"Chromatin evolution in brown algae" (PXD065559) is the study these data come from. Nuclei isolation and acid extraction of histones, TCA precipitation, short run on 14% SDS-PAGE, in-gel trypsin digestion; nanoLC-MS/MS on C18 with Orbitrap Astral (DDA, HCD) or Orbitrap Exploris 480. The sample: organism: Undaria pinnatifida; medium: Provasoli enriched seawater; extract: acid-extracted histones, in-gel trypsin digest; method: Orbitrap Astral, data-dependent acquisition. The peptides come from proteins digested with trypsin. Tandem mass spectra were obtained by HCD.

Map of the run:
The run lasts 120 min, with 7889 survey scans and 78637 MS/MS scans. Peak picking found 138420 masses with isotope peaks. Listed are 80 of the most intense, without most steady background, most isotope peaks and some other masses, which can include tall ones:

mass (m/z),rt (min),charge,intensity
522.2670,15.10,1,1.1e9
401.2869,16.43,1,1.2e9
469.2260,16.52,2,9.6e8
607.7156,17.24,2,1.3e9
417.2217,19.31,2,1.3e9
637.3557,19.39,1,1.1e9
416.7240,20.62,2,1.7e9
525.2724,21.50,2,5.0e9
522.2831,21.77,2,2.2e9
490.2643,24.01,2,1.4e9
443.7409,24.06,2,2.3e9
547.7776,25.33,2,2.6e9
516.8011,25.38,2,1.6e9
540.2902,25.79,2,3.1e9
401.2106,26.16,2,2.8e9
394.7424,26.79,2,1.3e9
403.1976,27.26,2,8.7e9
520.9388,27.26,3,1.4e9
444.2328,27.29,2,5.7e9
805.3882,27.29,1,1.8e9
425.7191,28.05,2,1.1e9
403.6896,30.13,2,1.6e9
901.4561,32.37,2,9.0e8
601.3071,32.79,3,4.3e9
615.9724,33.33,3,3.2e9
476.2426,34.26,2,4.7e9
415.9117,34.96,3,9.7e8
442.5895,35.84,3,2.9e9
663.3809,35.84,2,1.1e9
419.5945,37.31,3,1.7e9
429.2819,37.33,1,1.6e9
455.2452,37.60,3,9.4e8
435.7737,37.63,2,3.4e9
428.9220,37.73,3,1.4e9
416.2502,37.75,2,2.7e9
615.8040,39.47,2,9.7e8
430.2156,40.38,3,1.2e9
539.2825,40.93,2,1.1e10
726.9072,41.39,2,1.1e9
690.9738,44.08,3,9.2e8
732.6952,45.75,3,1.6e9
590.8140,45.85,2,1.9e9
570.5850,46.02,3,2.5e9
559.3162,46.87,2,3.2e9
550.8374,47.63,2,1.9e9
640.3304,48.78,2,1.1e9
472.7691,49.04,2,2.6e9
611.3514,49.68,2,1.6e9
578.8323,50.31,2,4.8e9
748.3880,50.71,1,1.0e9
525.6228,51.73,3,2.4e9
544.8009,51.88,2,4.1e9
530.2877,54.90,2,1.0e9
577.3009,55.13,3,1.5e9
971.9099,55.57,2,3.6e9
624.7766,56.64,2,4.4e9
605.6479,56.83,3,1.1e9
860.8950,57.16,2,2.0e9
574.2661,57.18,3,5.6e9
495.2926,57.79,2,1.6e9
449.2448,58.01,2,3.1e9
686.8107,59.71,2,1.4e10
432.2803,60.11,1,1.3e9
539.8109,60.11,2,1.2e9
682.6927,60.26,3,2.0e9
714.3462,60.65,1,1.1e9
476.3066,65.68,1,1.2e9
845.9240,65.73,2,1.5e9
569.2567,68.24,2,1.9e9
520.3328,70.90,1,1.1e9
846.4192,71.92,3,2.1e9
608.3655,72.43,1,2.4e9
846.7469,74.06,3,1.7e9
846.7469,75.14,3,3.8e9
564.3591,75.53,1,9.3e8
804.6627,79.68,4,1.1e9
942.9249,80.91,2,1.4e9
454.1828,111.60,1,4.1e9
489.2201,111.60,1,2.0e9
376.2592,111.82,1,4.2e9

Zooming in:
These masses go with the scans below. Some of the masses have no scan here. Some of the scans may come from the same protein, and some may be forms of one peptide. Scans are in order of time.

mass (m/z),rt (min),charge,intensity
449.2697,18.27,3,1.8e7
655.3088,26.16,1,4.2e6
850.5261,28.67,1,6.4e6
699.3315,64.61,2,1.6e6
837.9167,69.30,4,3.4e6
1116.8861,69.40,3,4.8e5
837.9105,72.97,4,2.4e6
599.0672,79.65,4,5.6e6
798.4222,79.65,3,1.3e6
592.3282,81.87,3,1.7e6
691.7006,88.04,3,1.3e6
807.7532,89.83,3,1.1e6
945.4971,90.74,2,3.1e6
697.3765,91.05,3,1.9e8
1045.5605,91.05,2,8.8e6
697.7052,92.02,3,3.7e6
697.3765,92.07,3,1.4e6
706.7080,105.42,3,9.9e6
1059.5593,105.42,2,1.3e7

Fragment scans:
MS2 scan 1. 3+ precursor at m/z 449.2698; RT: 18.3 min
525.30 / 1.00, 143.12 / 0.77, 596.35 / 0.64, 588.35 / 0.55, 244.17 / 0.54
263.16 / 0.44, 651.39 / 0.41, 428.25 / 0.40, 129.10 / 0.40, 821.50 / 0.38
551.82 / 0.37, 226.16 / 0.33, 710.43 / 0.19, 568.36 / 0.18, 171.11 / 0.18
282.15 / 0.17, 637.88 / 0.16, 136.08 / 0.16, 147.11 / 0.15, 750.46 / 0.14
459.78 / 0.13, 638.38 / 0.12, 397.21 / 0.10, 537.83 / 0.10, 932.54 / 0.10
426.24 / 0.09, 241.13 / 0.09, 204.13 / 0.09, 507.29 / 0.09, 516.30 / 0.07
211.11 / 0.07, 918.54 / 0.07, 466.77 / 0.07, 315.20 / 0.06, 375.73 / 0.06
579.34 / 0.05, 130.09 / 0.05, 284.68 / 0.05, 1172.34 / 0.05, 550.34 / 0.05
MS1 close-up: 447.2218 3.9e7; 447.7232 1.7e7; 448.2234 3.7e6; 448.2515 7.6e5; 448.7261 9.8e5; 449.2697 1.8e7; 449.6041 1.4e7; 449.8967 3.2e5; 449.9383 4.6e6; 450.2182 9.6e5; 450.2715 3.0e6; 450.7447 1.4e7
First choice: no peptide assigned

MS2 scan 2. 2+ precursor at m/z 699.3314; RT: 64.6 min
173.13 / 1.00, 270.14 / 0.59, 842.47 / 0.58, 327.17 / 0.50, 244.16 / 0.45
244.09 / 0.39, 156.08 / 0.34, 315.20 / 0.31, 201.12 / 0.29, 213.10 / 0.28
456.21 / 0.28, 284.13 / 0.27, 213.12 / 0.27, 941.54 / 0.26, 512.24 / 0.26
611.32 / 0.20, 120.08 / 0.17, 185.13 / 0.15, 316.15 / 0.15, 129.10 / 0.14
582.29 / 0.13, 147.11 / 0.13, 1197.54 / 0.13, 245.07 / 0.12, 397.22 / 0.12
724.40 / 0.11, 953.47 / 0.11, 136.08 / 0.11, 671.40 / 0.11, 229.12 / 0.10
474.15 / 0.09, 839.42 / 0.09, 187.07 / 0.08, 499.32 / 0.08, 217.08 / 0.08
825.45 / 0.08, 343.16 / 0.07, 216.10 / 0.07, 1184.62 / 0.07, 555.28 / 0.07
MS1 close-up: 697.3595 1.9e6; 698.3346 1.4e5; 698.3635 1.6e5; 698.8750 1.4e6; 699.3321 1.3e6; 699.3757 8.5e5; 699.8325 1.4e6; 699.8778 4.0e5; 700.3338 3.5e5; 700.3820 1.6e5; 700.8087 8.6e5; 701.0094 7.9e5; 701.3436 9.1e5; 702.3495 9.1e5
First choice: SLDENDLVDIAGH - confident
From: Photosystem II extrinsic protein V (psbV, A0A0R6M468, Undaria pinnatifida)
Interpreted peaks: 156.08 [y1]; 173.13 [a2]; 201.12 [b2]; 213.10 [y2]; 284.13 [y3]; 316.15 [b3]; 343.16 [int. NDL]; 397.22 [y4]; 474.15 [int. DEND]; 512.24 [y5]; 611.32 [y6]; 724.40 [y7]; 839.42 [y8]; 953.47 [y9]; 1197.54 [y11]

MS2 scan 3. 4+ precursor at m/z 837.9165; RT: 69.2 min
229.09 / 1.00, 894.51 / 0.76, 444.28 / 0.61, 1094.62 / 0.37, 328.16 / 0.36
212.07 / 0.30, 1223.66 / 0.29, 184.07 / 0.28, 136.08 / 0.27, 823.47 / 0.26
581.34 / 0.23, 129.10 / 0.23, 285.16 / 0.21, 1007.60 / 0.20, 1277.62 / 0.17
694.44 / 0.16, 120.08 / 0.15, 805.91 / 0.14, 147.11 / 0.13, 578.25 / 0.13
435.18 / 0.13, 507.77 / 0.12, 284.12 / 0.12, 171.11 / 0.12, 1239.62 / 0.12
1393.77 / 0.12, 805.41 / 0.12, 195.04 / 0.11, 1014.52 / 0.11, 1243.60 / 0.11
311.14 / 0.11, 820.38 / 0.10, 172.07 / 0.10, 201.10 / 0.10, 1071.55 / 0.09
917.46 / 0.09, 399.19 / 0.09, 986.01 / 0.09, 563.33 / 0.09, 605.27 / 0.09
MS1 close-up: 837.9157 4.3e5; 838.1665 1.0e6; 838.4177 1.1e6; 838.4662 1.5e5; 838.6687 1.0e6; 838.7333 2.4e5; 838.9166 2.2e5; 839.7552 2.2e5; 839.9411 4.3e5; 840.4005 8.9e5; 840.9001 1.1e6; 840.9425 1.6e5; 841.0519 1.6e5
First choice: NNIN(deam)GLVDYMKNPTTYDGLESIAEIHPSIK as its M+1 isotope - likely / NNINGLVDYMKN(deam)PTTYDGLESIAEIHPSIK as its M+1 isotope - unlikely / NNIN(deam)GLVDYMKN(deam)PTTYDGLESIAEIHPSIK - unlikely
Deamidation and a 13C precursor both add about 1 Da.
From: Photosystem II extrinsic protein V (psbV, A0A0R6M468, Undaria pinnatifida)
Interpreted peaks under the best match: 129.10 [y1-H2O]; 136.08 [immonium Y]; 147.11 [y1]; 171.11 [int. GL]; 201.10 [a2]; 212.07 [b2-NH3]; 229.09 [b2]; 444.28 [y4]; 563.33 [y5-H2O]; 578.25 [int. PTTYD]; 581.34 [y5]; 823.47 [y7]; 894.51 [y8]; 986.01 [y18++]; 1007.60 [y9]; 1094.62 [y10]; 1223.66 [y11]; 1393.77 [y13]

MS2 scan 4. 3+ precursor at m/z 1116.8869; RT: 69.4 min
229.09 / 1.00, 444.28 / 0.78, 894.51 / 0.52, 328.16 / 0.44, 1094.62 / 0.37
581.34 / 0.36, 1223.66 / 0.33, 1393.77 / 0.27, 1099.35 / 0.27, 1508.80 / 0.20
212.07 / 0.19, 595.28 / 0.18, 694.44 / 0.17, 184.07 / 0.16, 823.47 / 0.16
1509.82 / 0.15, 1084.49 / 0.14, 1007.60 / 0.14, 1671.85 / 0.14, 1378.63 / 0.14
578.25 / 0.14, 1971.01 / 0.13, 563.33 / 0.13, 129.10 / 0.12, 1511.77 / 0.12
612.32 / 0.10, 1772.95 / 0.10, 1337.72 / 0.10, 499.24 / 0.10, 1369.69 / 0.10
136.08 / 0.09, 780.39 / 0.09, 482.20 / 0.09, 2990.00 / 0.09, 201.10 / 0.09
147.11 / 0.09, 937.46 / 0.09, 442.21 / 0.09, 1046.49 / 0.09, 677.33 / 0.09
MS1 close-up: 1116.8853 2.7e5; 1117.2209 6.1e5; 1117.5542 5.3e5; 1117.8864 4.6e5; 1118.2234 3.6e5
First choice: NNIN(deam)GLVDYMKNPTTYDGLESIAEIHPSIK as its M+1 isotope - likely / NNIN(deam)GLVDYMKN(deam)PTTYDGLESIAEIHPSIK - unlikely / NNINGLVDYMKN(deam)PTTYDGLESIAEIHPSIK as its M+1 isotope - unlikely
Deamidation and a 13C precursor both add about 1 Da.
From: Photosystem II extrinsic protein V (psbV, A0A0R6M468, Undaria pinnatifida)
Interpreted peaks under the best match: 129.10 [y1-H2O]; 136.08 [immonium Y]; 147.11 [y1]; 201.10 [a2]; 212.07 [b2-NH3]; 229.09 [b2]; 444.28 [y4]; 563.33 [y5-H2O]; 581.34 [y5]; 823.47 [y7]; 894.51 [y8]; 1007.60 [y9]; 1094.62 [y10]; 1223.66 [y11]; 1393.77 [y13]; 1508.80 [y14]; 1671.85 [y15]; 1971.01 [y18]

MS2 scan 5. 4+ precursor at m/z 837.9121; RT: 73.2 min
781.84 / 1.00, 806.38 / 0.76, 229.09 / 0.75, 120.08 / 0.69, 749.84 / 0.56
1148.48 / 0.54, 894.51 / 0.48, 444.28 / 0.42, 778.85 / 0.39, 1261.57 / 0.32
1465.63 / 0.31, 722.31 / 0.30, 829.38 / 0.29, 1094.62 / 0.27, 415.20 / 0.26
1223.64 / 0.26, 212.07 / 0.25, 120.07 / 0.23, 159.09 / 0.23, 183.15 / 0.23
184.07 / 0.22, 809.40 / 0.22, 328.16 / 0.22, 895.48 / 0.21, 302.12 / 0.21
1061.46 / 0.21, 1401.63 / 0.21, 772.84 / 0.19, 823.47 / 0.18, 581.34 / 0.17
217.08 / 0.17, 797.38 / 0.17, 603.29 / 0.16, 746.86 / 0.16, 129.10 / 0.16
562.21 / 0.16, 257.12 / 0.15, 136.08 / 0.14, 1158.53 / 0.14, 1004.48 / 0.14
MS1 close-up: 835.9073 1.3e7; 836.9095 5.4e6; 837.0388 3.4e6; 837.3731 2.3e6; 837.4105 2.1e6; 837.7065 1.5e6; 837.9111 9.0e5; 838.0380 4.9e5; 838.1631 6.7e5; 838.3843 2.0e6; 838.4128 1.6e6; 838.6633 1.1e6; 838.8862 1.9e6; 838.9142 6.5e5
First choice: NNIN(deam)GLVDYMKN(deam)PTTYDGLESIAEIHPSIK - likely
From: Photosystem II extrinsic protein V (psbV, A0A0R6M468, Undaria pinnatifida), if the peptide is right
Interpreted peaks: 129.10 [y1-H2O]; 136.08 [immonium Y]; 212.07 [b2-NH3]; 229.09 [b2]; 444.28 [y4]; 581.34 [y5]; 823.47 [y7]; 894.51 [y8]; 1004.48 [b9]; 1094.62 [y10]

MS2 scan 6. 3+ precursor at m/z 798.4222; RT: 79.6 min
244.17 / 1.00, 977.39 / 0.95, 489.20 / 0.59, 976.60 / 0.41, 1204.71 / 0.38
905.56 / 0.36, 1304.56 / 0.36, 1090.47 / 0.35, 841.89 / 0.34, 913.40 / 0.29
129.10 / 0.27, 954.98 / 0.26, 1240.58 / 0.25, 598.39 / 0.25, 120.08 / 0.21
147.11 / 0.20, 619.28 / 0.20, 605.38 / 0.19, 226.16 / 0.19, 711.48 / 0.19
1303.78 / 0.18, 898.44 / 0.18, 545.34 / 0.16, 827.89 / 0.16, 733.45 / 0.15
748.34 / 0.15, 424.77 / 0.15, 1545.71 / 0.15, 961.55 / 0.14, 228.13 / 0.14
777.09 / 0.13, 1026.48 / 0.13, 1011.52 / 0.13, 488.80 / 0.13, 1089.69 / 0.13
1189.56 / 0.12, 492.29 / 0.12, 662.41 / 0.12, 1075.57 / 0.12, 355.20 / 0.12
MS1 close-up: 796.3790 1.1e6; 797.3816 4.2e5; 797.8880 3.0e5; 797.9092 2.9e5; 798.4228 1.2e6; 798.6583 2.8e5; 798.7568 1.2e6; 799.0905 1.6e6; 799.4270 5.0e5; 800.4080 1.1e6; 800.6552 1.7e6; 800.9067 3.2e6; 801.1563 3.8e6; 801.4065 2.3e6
First choice: M(ox)RSLDENDLVDIAGHILLQPK - confident
From: Photosystem II extrinsic protein V (psbV, A0A0R6M468, Undaria pinnatifida)
Interpreted peaks: 129.10 [y1-H2O]; 147.11 [y1]; 226.16 [y2-H2O]; 244.17 [y2]; 355.20 [y3-NH3]; 424.77 [y7++]; 488.80 [y9++]; 489.20 [b8++]; 545.34 [y10++]; 598.39 [y5]; 619.28 [b5]; 711.48 [y6]; 748.34 [b6]; 777.09 [precursor-CH4SO+++]; 841.89 [b15++]; 898.44 [b16++]; 905.56 [y8]; 913.40 [b8-CH4SO]; 954.98 [b17++]; 976.60 [y9]; 977.39 [b8]; 1011.52 [b18++]; 1075.57 [b19++]; 1089.69 [y10]; 1090.47 [b9]; 1189.56 [b10]; 1204.71 [y11]; 1240.58 [b11-CH4SO]; 1303.78 [y12]; 1545.71 [b14]

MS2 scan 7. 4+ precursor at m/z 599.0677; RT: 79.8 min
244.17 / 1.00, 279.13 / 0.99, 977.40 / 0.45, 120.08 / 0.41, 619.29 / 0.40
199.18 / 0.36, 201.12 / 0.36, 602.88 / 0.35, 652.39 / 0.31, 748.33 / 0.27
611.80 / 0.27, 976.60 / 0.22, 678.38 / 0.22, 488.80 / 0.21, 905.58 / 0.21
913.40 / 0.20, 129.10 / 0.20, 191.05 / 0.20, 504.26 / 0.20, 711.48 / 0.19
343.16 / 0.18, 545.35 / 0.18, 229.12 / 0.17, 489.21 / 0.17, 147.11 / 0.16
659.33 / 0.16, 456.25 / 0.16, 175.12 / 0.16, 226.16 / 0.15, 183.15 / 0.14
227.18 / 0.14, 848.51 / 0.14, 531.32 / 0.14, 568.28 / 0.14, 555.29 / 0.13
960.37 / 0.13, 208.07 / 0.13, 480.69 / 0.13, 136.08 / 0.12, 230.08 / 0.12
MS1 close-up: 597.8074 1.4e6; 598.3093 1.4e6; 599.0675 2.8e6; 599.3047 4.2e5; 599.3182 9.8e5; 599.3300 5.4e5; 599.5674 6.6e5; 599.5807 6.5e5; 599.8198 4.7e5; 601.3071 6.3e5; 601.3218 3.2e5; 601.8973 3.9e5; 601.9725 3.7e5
Same neutral mass as scan 6, in a different charge state and at about the same time. Shared peaks include that scan's b8, b8++, y1, y2, y6, y9, y9++ and y10++.
First choice: M(ox)RSLDENDLVDIAGHILLQPK - confident
From: Photosystem II extrinsic protein V (psbV, A0A0R6M468, Undaria pinnatifida)
Interpreted peaks: 129.10 [y1-H2O]; 147.11 [y1]; 199.18 [int. IL-CO]; 201.12 [int. SL]; 226.16 [y2-H2O]; 227.18 [int. IL]; 229.12 [int. LD]; 230.08 [int. ND]; 244.17 [y2]; 343.16 [int. NDL]; 480.69 [b8-NH3++]; 488.80 [y9++]; 489.21 [b8++]; 504.26 [b4]; 545.35 [y10++]; 555.29 [b5-CH4SO]; 619.29 [b5]; 652.39 [y12++]; 711.48 [y6]; 748.33 [b6]; 913.40 [b8-CH4SO]; 960.37 [b8-NH3]; 976.60 [y9]; 977.40 [b8]

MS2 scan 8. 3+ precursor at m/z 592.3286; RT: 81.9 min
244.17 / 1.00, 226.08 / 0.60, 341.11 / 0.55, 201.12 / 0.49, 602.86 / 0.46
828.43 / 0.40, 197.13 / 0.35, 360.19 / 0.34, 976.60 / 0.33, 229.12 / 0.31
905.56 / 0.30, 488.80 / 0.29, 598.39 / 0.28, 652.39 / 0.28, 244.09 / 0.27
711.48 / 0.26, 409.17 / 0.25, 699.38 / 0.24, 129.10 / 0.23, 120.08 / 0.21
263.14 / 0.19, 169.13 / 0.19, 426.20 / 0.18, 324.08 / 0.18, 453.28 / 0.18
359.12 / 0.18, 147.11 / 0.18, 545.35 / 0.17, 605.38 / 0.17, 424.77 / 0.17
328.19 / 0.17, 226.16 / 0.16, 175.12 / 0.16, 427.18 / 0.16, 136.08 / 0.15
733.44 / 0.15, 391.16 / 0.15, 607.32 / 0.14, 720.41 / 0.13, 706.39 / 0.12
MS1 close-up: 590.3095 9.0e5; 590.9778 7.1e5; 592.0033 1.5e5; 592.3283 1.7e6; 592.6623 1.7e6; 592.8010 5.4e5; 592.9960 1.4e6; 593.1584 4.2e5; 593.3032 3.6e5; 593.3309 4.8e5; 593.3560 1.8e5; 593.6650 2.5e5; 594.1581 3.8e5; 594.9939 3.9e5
Against scan 7, the neutral mass is about 618.28 Da lighter. Recurring here: scan 7's y1, y2, y6, y9, y9++, y10++ and y12++. Shifted by that mass: that scan's b8 to 359.12 (b3 here).
First choice: ENDLVDIAGHILLQPK - confident
From: Photosystem II extrinsic protein V (psbV, A0A0R6M468, Undaria pinnatifida)
Interpreted peaks: 129.10 [y1-H2O]; 147.11 [y1]; 201.12 [int. DL-CO]; 226.08 [b2-H2O]; 226.16 [y2-H2O]; 229.12 [int. DL]; 244.09 [b2]; 244.17 [y2]; 328.19 [int. DLV]; 341.11 [b3-H2O]; 359.12 [b3]; 424.77 [y7++]; 453.28 [y8++]; 488.80 [y9++]; 545.35 [y10++]; 598.39 [y5]; 602.86 [y11++]; 652.39 [y12++]; 711.48 [y6]; 905.56 [y8]; 976.60 [y9]

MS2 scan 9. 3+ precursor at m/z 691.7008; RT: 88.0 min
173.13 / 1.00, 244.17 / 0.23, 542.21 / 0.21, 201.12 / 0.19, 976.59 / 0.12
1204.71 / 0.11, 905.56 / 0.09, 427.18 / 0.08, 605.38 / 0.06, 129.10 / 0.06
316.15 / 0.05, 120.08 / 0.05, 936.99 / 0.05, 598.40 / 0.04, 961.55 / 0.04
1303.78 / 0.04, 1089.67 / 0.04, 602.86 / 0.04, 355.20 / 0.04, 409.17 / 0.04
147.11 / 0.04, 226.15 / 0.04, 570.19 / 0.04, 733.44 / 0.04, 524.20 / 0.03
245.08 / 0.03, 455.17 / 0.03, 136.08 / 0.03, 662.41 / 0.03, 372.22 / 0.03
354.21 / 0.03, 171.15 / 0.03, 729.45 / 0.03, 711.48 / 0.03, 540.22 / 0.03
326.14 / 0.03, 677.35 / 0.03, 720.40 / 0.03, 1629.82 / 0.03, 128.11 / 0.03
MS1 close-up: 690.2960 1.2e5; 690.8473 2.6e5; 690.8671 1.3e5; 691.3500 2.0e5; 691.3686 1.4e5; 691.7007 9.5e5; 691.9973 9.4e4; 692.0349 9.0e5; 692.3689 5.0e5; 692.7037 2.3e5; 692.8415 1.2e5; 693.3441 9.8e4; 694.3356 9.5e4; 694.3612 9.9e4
Compared with scan 8, this peptide measures about 298.12 Da heavier. Shared peaks include scan 8's y1, y2, y5, y6, y8, y9 and y11++. Moved by the same mass: that scan's b2 to 542.21 (b5 here).
First choice: SLDEN(-nh3)DLVDIAGHILLQPK - likely
From: Photosystem II extrinsic protein V (psbV, A0A0R6M468, Undaria pinnatifida), if the peptide is right
Interpreted peaks: 129.10 [y1-H2O]; 147.11 [y1]; 173.13 [a2]; 201.12 [b2]; 226.15 [y2-H2O]; 244.17 [y2]; 245.08 [int. DE]; 316.15 [b3]; 326.14 [int. N(-nh3)DL]; 354.21 [y3-H2O]; 355.20 [y3-NH3]; 372.22 [y3]; 427.18 [b4-H2O]; 455.17 [int. LDEN(-nh3)]; 524.20 [b5-H2O]; 542.21 [b5]; 598.40 [y5]; 602.86 [y11++]; 711.48 [y6]; 905.56 [y8]; 936.99 [y17++]; 976.59 [y9]; 1089.67 [y10]; 1204.71 [y11]; 1303.78 [y12]

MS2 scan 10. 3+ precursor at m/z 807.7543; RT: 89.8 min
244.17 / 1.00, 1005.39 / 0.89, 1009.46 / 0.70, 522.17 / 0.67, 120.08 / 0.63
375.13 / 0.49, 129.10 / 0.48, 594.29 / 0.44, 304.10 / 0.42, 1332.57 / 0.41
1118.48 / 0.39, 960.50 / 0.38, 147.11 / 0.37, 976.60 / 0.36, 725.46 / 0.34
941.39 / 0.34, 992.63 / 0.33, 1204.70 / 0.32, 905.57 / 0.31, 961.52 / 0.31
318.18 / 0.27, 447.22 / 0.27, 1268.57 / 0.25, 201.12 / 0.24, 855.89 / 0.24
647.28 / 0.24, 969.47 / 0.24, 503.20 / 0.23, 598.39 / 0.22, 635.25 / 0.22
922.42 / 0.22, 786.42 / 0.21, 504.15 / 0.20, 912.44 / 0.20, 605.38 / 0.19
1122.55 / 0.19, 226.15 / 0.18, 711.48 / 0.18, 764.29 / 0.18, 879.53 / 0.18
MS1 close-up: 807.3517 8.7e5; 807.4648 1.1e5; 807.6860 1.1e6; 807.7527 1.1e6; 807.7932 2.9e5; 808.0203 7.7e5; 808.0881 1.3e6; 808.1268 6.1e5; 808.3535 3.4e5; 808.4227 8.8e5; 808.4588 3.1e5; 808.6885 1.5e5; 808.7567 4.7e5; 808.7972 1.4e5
Against scan 6, this peptide measures about 28.00 Da heavier. Shared peaks include that scan's y1, y2, y5, y6, y8, y9 and y11. Shifted by that mass, divided by the ion's charge: scan 6's b5 to 647.28, b8 to 1005.39, b8++ to 503.20, b9 to 1118.48, b15++ to 855.89.
First choice: (fo)-M(ox)RSLDENDLVDIAGHILLQPK - likely / M(ox)RS(fo)LDENDLVDIAGHILLQPK - unlikely
The doubt is over which residue is modified.
From: Photosystem II extrinsic protein V (psbV, A0A0R6M468, Undaria pinnatifida), if the peptide is right
Interpreted peaks under the best match: 129.10 [y1-H2O]; 147.11 [y1]; 226.15 [y2-H2O]; 244.17 [y2]; 503.20 [b8++]; 598.39 [y5]; 647.28 [b5]; 711.48 [y6]; 786.42 [precursor-CH4SO+++]; 855.89 [b15++]; 905.57 [y8]; 912.44 [b16++]; 941.39 [b8-CH4SO]; 976.60 [y9]; 1005.39 [b8]; 1118.48 [b9]; 1204.70 [y11]; 1268.57 [b11-CH4SO]; 1332.57 [b11]

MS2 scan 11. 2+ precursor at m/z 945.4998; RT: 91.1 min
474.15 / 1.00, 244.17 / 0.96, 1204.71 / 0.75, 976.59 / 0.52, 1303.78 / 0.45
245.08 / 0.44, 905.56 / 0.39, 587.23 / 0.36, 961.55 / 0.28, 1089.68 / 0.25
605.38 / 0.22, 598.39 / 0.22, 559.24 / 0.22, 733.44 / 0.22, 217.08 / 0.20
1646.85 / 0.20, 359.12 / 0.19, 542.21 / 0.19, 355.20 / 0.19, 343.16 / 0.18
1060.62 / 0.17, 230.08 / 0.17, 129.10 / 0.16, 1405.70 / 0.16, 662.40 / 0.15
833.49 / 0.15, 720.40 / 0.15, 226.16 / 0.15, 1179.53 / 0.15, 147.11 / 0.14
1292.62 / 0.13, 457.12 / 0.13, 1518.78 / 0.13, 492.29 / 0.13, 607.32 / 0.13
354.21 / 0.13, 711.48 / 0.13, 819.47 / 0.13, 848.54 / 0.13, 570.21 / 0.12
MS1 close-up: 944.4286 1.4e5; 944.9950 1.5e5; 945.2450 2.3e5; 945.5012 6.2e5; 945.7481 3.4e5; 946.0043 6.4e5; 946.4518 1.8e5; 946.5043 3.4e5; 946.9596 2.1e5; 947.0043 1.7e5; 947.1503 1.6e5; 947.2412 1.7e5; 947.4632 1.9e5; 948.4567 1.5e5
Compared with scan 8, the neutral mass is about 115.02 Da heavier. The peaks in common include scan 8's y1, y2, y5, y6, y8 and y9. Shifted by that mass: that scan's b2 to 359.12 (b3 here), b3 to 474.15 (b4 here).
First choice: DENDLVDIAGHILLQPK - confident
From: Photosystem II extrinsic protein V (psbV, A0A0R6M468, Undaria pinnatifida)
Interpreted peaks: 129.10 [y1-H2O]; 147.11 [y1]; 217.08 [a2]; 226.16 [y2-H2O]; 230.08 [int. ND]; 244.17 [y2]; 245.08 [b2]; 343.16 [int. NDL]; 354.21 [y3-H2O]; 355.20 [y3-NH3]; 359.12 [b3]; 457.12 [b4-NH3]; 474.15 [b4]; 559.24 [a5]; 570.21 [b5-NH3]; 587.23 [b5]; 598.39 [y5]; 711.48 [y6]; 848.54 [y7]; 905.56 [y8]; 976.59 [y9]; 1089.68 [y10]; 1179.53 [b11]; 1204.71 [y11]; 1292.62 [b12]; 1303.78 [y12]; 1405.70 [b13]; 1518.78 [b14]; 1646.85 [b15]

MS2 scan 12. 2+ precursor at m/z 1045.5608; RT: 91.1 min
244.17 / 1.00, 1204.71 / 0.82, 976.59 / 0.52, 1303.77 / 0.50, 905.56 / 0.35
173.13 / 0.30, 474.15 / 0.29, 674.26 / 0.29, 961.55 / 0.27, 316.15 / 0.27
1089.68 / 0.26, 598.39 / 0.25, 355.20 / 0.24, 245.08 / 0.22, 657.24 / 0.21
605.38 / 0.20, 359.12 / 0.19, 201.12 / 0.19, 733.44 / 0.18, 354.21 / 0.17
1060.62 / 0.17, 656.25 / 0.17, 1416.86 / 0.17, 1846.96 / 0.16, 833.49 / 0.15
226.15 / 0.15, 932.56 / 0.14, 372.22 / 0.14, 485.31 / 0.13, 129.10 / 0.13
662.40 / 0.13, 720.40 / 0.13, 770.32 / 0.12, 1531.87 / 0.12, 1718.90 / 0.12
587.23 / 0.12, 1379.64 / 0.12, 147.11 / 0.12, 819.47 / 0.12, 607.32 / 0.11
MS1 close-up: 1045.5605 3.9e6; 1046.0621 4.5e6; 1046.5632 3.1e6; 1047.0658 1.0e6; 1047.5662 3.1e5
Against scan 11, this peptide measures about 200.12 Da heavier. Shared peaks include scan 11's y1, y2, y5, y8, y9, y10, y11 and y12. Shifted by that mass: that scan's b4 to 674.26 (b6 here), b11 to 1379.64 (b13 here), b14 to 1718.90 (b16 here), b15 to 1846.96 (b17 here).
First choice: SLDENDLVDIAGHILLQPK - confident
From: Photosystem II extrinsic protein V (psbV, A0A0R6M468, Undaria pinnatifida)
Interpreted peaks: 129.10 [y1-H2O]; 147.11 [y1]; 173.13 [a2]; 201.12 [b2]; 226.15 [y2-H2O]; 244.17 [y2]; 245.08 [int. DE]; 316.15 [b3]; 354.21 [y3-H2O]; 355.20 [y3-NH3]; 359.12 [int. DEN]; 372.22 [y3]; 474.15 [int. DEND]; 485.31 [y4]; 598.39 [y5]; 656.25 [b6-H2O]; 657.24 [b6-NH3]; 674.26 [b6]; 770.32 [b7-NH3]; 905.56 [y8]; 976.59 [y9]; 1089.68 [y10]; 1204.71 [y11]; 1303.77 [y12]; 1379.64 [b13]; 1416.86 [y13]; 1531.87 [y14]; 1718.90 [b16]; 1846.96 [b17]

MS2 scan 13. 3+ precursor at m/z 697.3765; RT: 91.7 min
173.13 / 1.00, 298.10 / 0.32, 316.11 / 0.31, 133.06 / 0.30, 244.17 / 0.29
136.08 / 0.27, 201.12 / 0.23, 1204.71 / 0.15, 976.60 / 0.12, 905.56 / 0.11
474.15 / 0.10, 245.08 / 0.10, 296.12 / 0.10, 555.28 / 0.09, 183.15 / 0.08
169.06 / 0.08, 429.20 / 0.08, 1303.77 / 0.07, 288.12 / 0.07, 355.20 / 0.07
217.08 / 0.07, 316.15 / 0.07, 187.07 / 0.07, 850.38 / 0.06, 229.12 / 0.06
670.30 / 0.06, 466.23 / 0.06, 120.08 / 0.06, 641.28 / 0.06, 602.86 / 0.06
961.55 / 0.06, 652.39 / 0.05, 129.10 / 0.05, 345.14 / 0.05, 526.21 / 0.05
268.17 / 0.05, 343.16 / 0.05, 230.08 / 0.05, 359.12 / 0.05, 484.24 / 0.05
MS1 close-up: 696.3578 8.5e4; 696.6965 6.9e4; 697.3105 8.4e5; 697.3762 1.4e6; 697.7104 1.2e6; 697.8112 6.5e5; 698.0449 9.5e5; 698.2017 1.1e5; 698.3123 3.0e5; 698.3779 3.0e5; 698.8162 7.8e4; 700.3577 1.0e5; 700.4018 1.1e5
Same neutral mass as scan 12, in a different charge state. The peaks in common include scan 12's b2, b3, y2, y8, y9, y11 and y12.
First choice: SLDENDLVDIAGHILLQPK - probable
From: Photosystem II extrinsic protein V (psbV, A0A0R6M468, Undaria pinnatifida)
Interpreted peaks: 129.10 [y1-H2O]; 173.13 [a2]; 201.12 [b2]; 217.08 [int. DE-CO]; 229.12 [int. LD]; 230.08 [int. ND]; 244.17 [y2]; 245.08 [int. DE]; 316.15 [b3]; 343.16 [int. NDL]; 355.20 [y3-NH3]; 359.12 [int. DEN]; 474.15 [int. DEND]; 602.86 [y11++]; 652.39 [y12++]; 905.56 [y8]; 976.60 [y9]; 1204.71 [y11]; 1303.77 [y12]

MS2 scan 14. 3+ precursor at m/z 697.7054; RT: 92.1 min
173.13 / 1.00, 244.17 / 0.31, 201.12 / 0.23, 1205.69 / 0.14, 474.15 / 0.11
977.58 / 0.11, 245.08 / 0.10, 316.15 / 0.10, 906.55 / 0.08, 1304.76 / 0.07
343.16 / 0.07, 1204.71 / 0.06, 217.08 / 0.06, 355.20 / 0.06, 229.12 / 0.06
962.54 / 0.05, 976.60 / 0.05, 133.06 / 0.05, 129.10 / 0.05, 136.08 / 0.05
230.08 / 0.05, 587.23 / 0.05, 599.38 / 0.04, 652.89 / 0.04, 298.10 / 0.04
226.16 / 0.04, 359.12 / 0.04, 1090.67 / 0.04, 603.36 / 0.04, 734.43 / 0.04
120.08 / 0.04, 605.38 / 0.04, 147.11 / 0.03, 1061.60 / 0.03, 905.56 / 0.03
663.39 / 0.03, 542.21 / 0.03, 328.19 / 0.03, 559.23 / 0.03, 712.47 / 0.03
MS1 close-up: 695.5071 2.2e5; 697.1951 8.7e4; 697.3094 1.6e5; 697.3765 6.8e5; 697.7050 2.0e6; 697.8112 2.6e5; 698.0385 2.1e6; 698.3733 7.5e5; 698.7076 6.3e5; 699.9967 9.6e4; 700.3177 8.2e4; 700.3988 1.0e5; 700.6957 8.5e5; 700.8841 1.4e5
Relative to scan 13, this peptide measures about 0.99 Da heavier. Shared peaks include that scan's b2, b3 and y2. Shifted by that mass, divided by the ion's charge: that scan's y8 to 906.55, y9 to 977.58, y11 to 1205.69, y11++ to 603.36, y12 to 1304.76.
First choice: SLDENDLVDIAGHILLQ(deam)PK - probable
From: Photosystem II extrinsic protein V (psbV, A0A0R6M468, Undaria pinnatifida)
Interpreted peaks: 129.10 [y1-H2O]; 147.11 [y1]; 173.13 [a2]; 201.12 [b2]; 217.08 [int. DE-CO]; 226.16 [y2-H2O]; 229.12 [int. LD]; 230.08 [int. ND]; 244.17 [y2]; 245.08 [int. DE]; 316.15 [b3]; 328.19 [int. DLV]; 343.16 [int. NDL]; 355.20 [y3-H2O]; 359.12 [int. DEN]; 474.15 [int. DEND]; 542.21 [b5-NH3]; 559.23 [b5]; 599.38 [y5]; 603.36 [y11++]; 652.89 [y12++]; 712.47 [y6]; 906.55 [y8]; 977.58 [y9]; 1090.67 [y10]; 1205.69 [y11]; 1304.76 [y12]

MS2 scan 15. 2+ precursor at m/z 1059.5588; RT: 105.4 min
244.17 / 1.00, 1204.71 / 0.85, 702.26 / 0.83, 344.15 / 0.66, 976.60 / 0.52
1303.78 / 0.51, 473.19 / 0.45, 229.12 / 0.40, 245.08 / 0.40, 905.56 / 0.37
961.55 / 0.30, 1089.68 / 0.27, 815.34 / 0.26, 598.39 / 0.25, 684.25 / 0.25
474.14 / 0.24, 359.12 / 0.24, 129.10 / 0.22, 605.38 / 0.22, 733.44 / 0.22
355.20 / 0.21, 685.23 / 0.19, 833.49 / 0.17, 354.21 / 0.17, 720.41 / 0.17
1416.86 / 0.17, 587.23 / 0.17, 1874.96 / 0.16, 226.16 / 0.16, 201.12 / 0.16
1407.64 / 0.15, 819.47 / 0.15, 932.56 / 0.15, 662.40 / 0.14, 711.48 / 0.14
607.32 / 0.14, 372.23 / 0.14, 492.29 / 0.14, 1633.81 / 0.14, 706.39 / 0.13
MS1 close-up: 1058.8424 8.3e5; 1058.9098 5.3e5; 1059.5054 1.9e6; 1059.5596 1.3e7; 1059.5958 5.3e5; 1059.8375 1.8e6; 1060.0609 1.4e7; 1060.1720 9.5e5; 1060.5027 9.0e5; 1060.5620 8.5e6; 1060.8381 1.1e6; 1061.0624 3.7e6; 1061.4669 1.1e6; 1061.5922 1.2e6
Against scan 13, the neutral mass is about 28.00 Da heavier. The peaks in common include that scan's y2, y8, y9, y11 and y12. Shifted by that mass: that scan's b2 to 229.12, b3 to 344.15.
First choice: (fo)-SLDENDLVDIAGHILLQPK - probable
From: Photosystem II extrinsic protein V (psbV, A0A0R6M468, Undaria pinnatifida)
Interpreted peaks: 129.10 [y1-H2O]; 201.12 [a2]; 226.16 [y2-H2O]; 229.12 [b2]; 244.17 [y2]; 245.08 [int. DE]; 344.15 [b3]; 354.21 [y3-H2O]; 355.20 [y3-NH3]; 359.12 [int. DEN]; 372.23 [y3]; 473.19 [b4]; 587.23 [b5]; 598.39 [y5]; 684.25 [b6-H2O]; 685.23 [b6-NH3]; 702.26 [b6]; 711.48 [y6]; 815.34 [b7]; 905.56 [y8]; 976.60 [y9]; 1089.68 [y10]; 1204.71 [y11]; 1303.78 [y12]; 1407.64 [b13]; 1416.86 [y13]; 1633.81 [b15]; 1874.96 [b17]

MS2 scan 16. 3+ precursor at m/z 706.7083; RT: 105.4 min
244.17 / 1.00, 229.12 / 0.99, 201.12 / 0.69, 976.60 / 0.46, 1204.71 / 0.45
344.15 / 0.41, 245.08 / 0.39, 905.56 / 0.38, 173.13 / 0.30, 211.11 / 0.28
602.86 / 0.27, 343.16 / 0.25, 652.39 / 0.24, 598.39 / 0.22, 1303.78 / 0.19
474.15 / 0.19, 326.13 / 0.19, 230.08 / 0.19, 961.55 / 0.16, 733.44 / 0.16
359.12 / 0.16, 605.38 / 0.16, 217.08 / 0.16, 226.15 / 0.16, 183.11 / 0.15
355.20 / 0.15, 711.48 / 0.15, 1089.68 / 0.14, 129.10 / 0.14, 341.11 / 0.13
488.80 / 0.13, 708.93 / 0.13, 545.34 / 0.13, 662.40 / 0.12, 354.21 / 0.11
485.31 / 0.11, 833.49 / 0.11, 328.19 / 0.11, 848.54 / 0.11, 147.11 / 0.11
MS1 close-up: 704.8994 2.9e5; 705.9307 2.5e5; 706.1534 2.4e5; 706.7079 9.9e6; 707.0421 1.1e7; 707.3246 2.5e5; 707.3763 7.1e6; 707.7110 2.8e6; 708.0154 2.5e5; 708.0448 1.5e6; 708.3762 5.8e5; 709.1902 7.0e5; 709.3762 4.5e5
Same neutral mass as scan 15, at another charge and at about the same time. Recurring here: that scan's y2, y5, y6, y8, y9, y10, y11 and y12.
First choice: (fo)-SLDENDLVDIAGHILLQPK - probable
From: Photosystem II extrinsic protein V (psbV, A0A0R6M468, Undaria pinnatifida)
Interpreted peaks: 129.10 [y1-H2O]; 147.11 [y1]; 201.12 [a2]; 211.11 [b2-H2O]; 217.08 [int. DE-CO]; 226.15 [y2-H2O]; 229.12 [b2]; 230.08 [int. ND]; 244.17 [y2]; 245.08 [int. DE]; 326.13 [b3-H2O]; 328.19 [int. DLV]; 341.11 [int. DEN-H2O]; 343.16 [int. NDL]; 344.15 [b3]; 354.21 [y3-H2O]; 355.20 [y3-NH3]; 359.12 [int. DEN]; 474.15 [int. DEND]; 485.31 [y4]; 488.80 [y9++]; 545.34 [y10++]; 598.39 [y5]; 602.86 [y11++]; 652.39 [y12++]; 708.93 [y13++]; 711.48 [y6]; 848.54 [y7]; 905.56 [y8]; 976.60 [y9]; 1089.68 [y10]; 1204.71 [y11]; 1303.78 [y12]

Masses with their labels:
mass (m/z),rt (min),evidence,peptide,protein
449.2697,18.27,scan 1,not assigned,-
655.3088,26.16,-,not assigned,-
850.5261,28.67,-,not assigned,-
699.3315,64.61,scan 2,SLDENDLVDIAGH,psbV
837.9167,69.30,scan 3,NNIN(deam)GLVDYMKNPTTYDGLESIAEIHPSIK as its M+1 isotope (uncertain),psbV
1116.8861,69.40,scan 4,NNIN(deam)GLVDYMKNPTTYDGLESIAEIHPSIK as its M+1 isotope (uncertain),psbV
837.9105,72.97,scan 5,NNIN(deam)GLVDYMKN(deam)PTTYDGLESIAEIHPSIK (uncertain),"psbV, if the peptide is right"
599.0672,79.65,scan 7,M(ox)RSLDENDLVDIAGHILLQPK,psbV
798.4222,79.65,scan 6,M(ox)RSLDENDLVDIAGHILLQPK,psbV
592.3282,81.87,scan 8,ENDLVDIAGHILLQPK,psbV
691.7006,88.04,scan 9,SLDEN(-nh3)DLVDIAGHILLQPK (uncertain),"psbV, if the peptide is right"
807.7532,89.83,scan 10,(fo)-M(ox)RSLDENDLVDIAGHILLQPK (uncertain),"psbV, if the peptide is right"
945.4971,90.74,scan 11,DENDLVDIAGHILLQPK,psbV
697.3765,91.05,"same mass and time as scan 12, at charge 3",SLDENDLVDIAGHILLQPK,psbV
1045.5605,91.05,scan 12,SLDENDLVDIAGHILLQPK,psbV
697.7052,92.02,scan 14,SLDENDLVDIAGHILLQ(deam)PK,psbV
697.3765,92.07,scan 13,SLDENDLVDIAGHILLQPK,psbV
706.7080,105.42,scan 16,(fo)-SLDENDLVDIAGHILLQPK,psbV
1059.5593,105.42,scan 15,(fo)-SLDENDLVDIAGHILLQPK,psbV

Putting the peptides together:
- Scans 2, 3, 4, 6, 7, 8, 11, 12, 13, 14, 15 and 16: 6 peptides of Photosystem II extrinsic protein V (psbV, A0A0R6M468, Undaria pinnatifida). These scans cover residues 91-120 and 128-148 of its 161 residues. Scans 5, 9 and 10 may belong here too.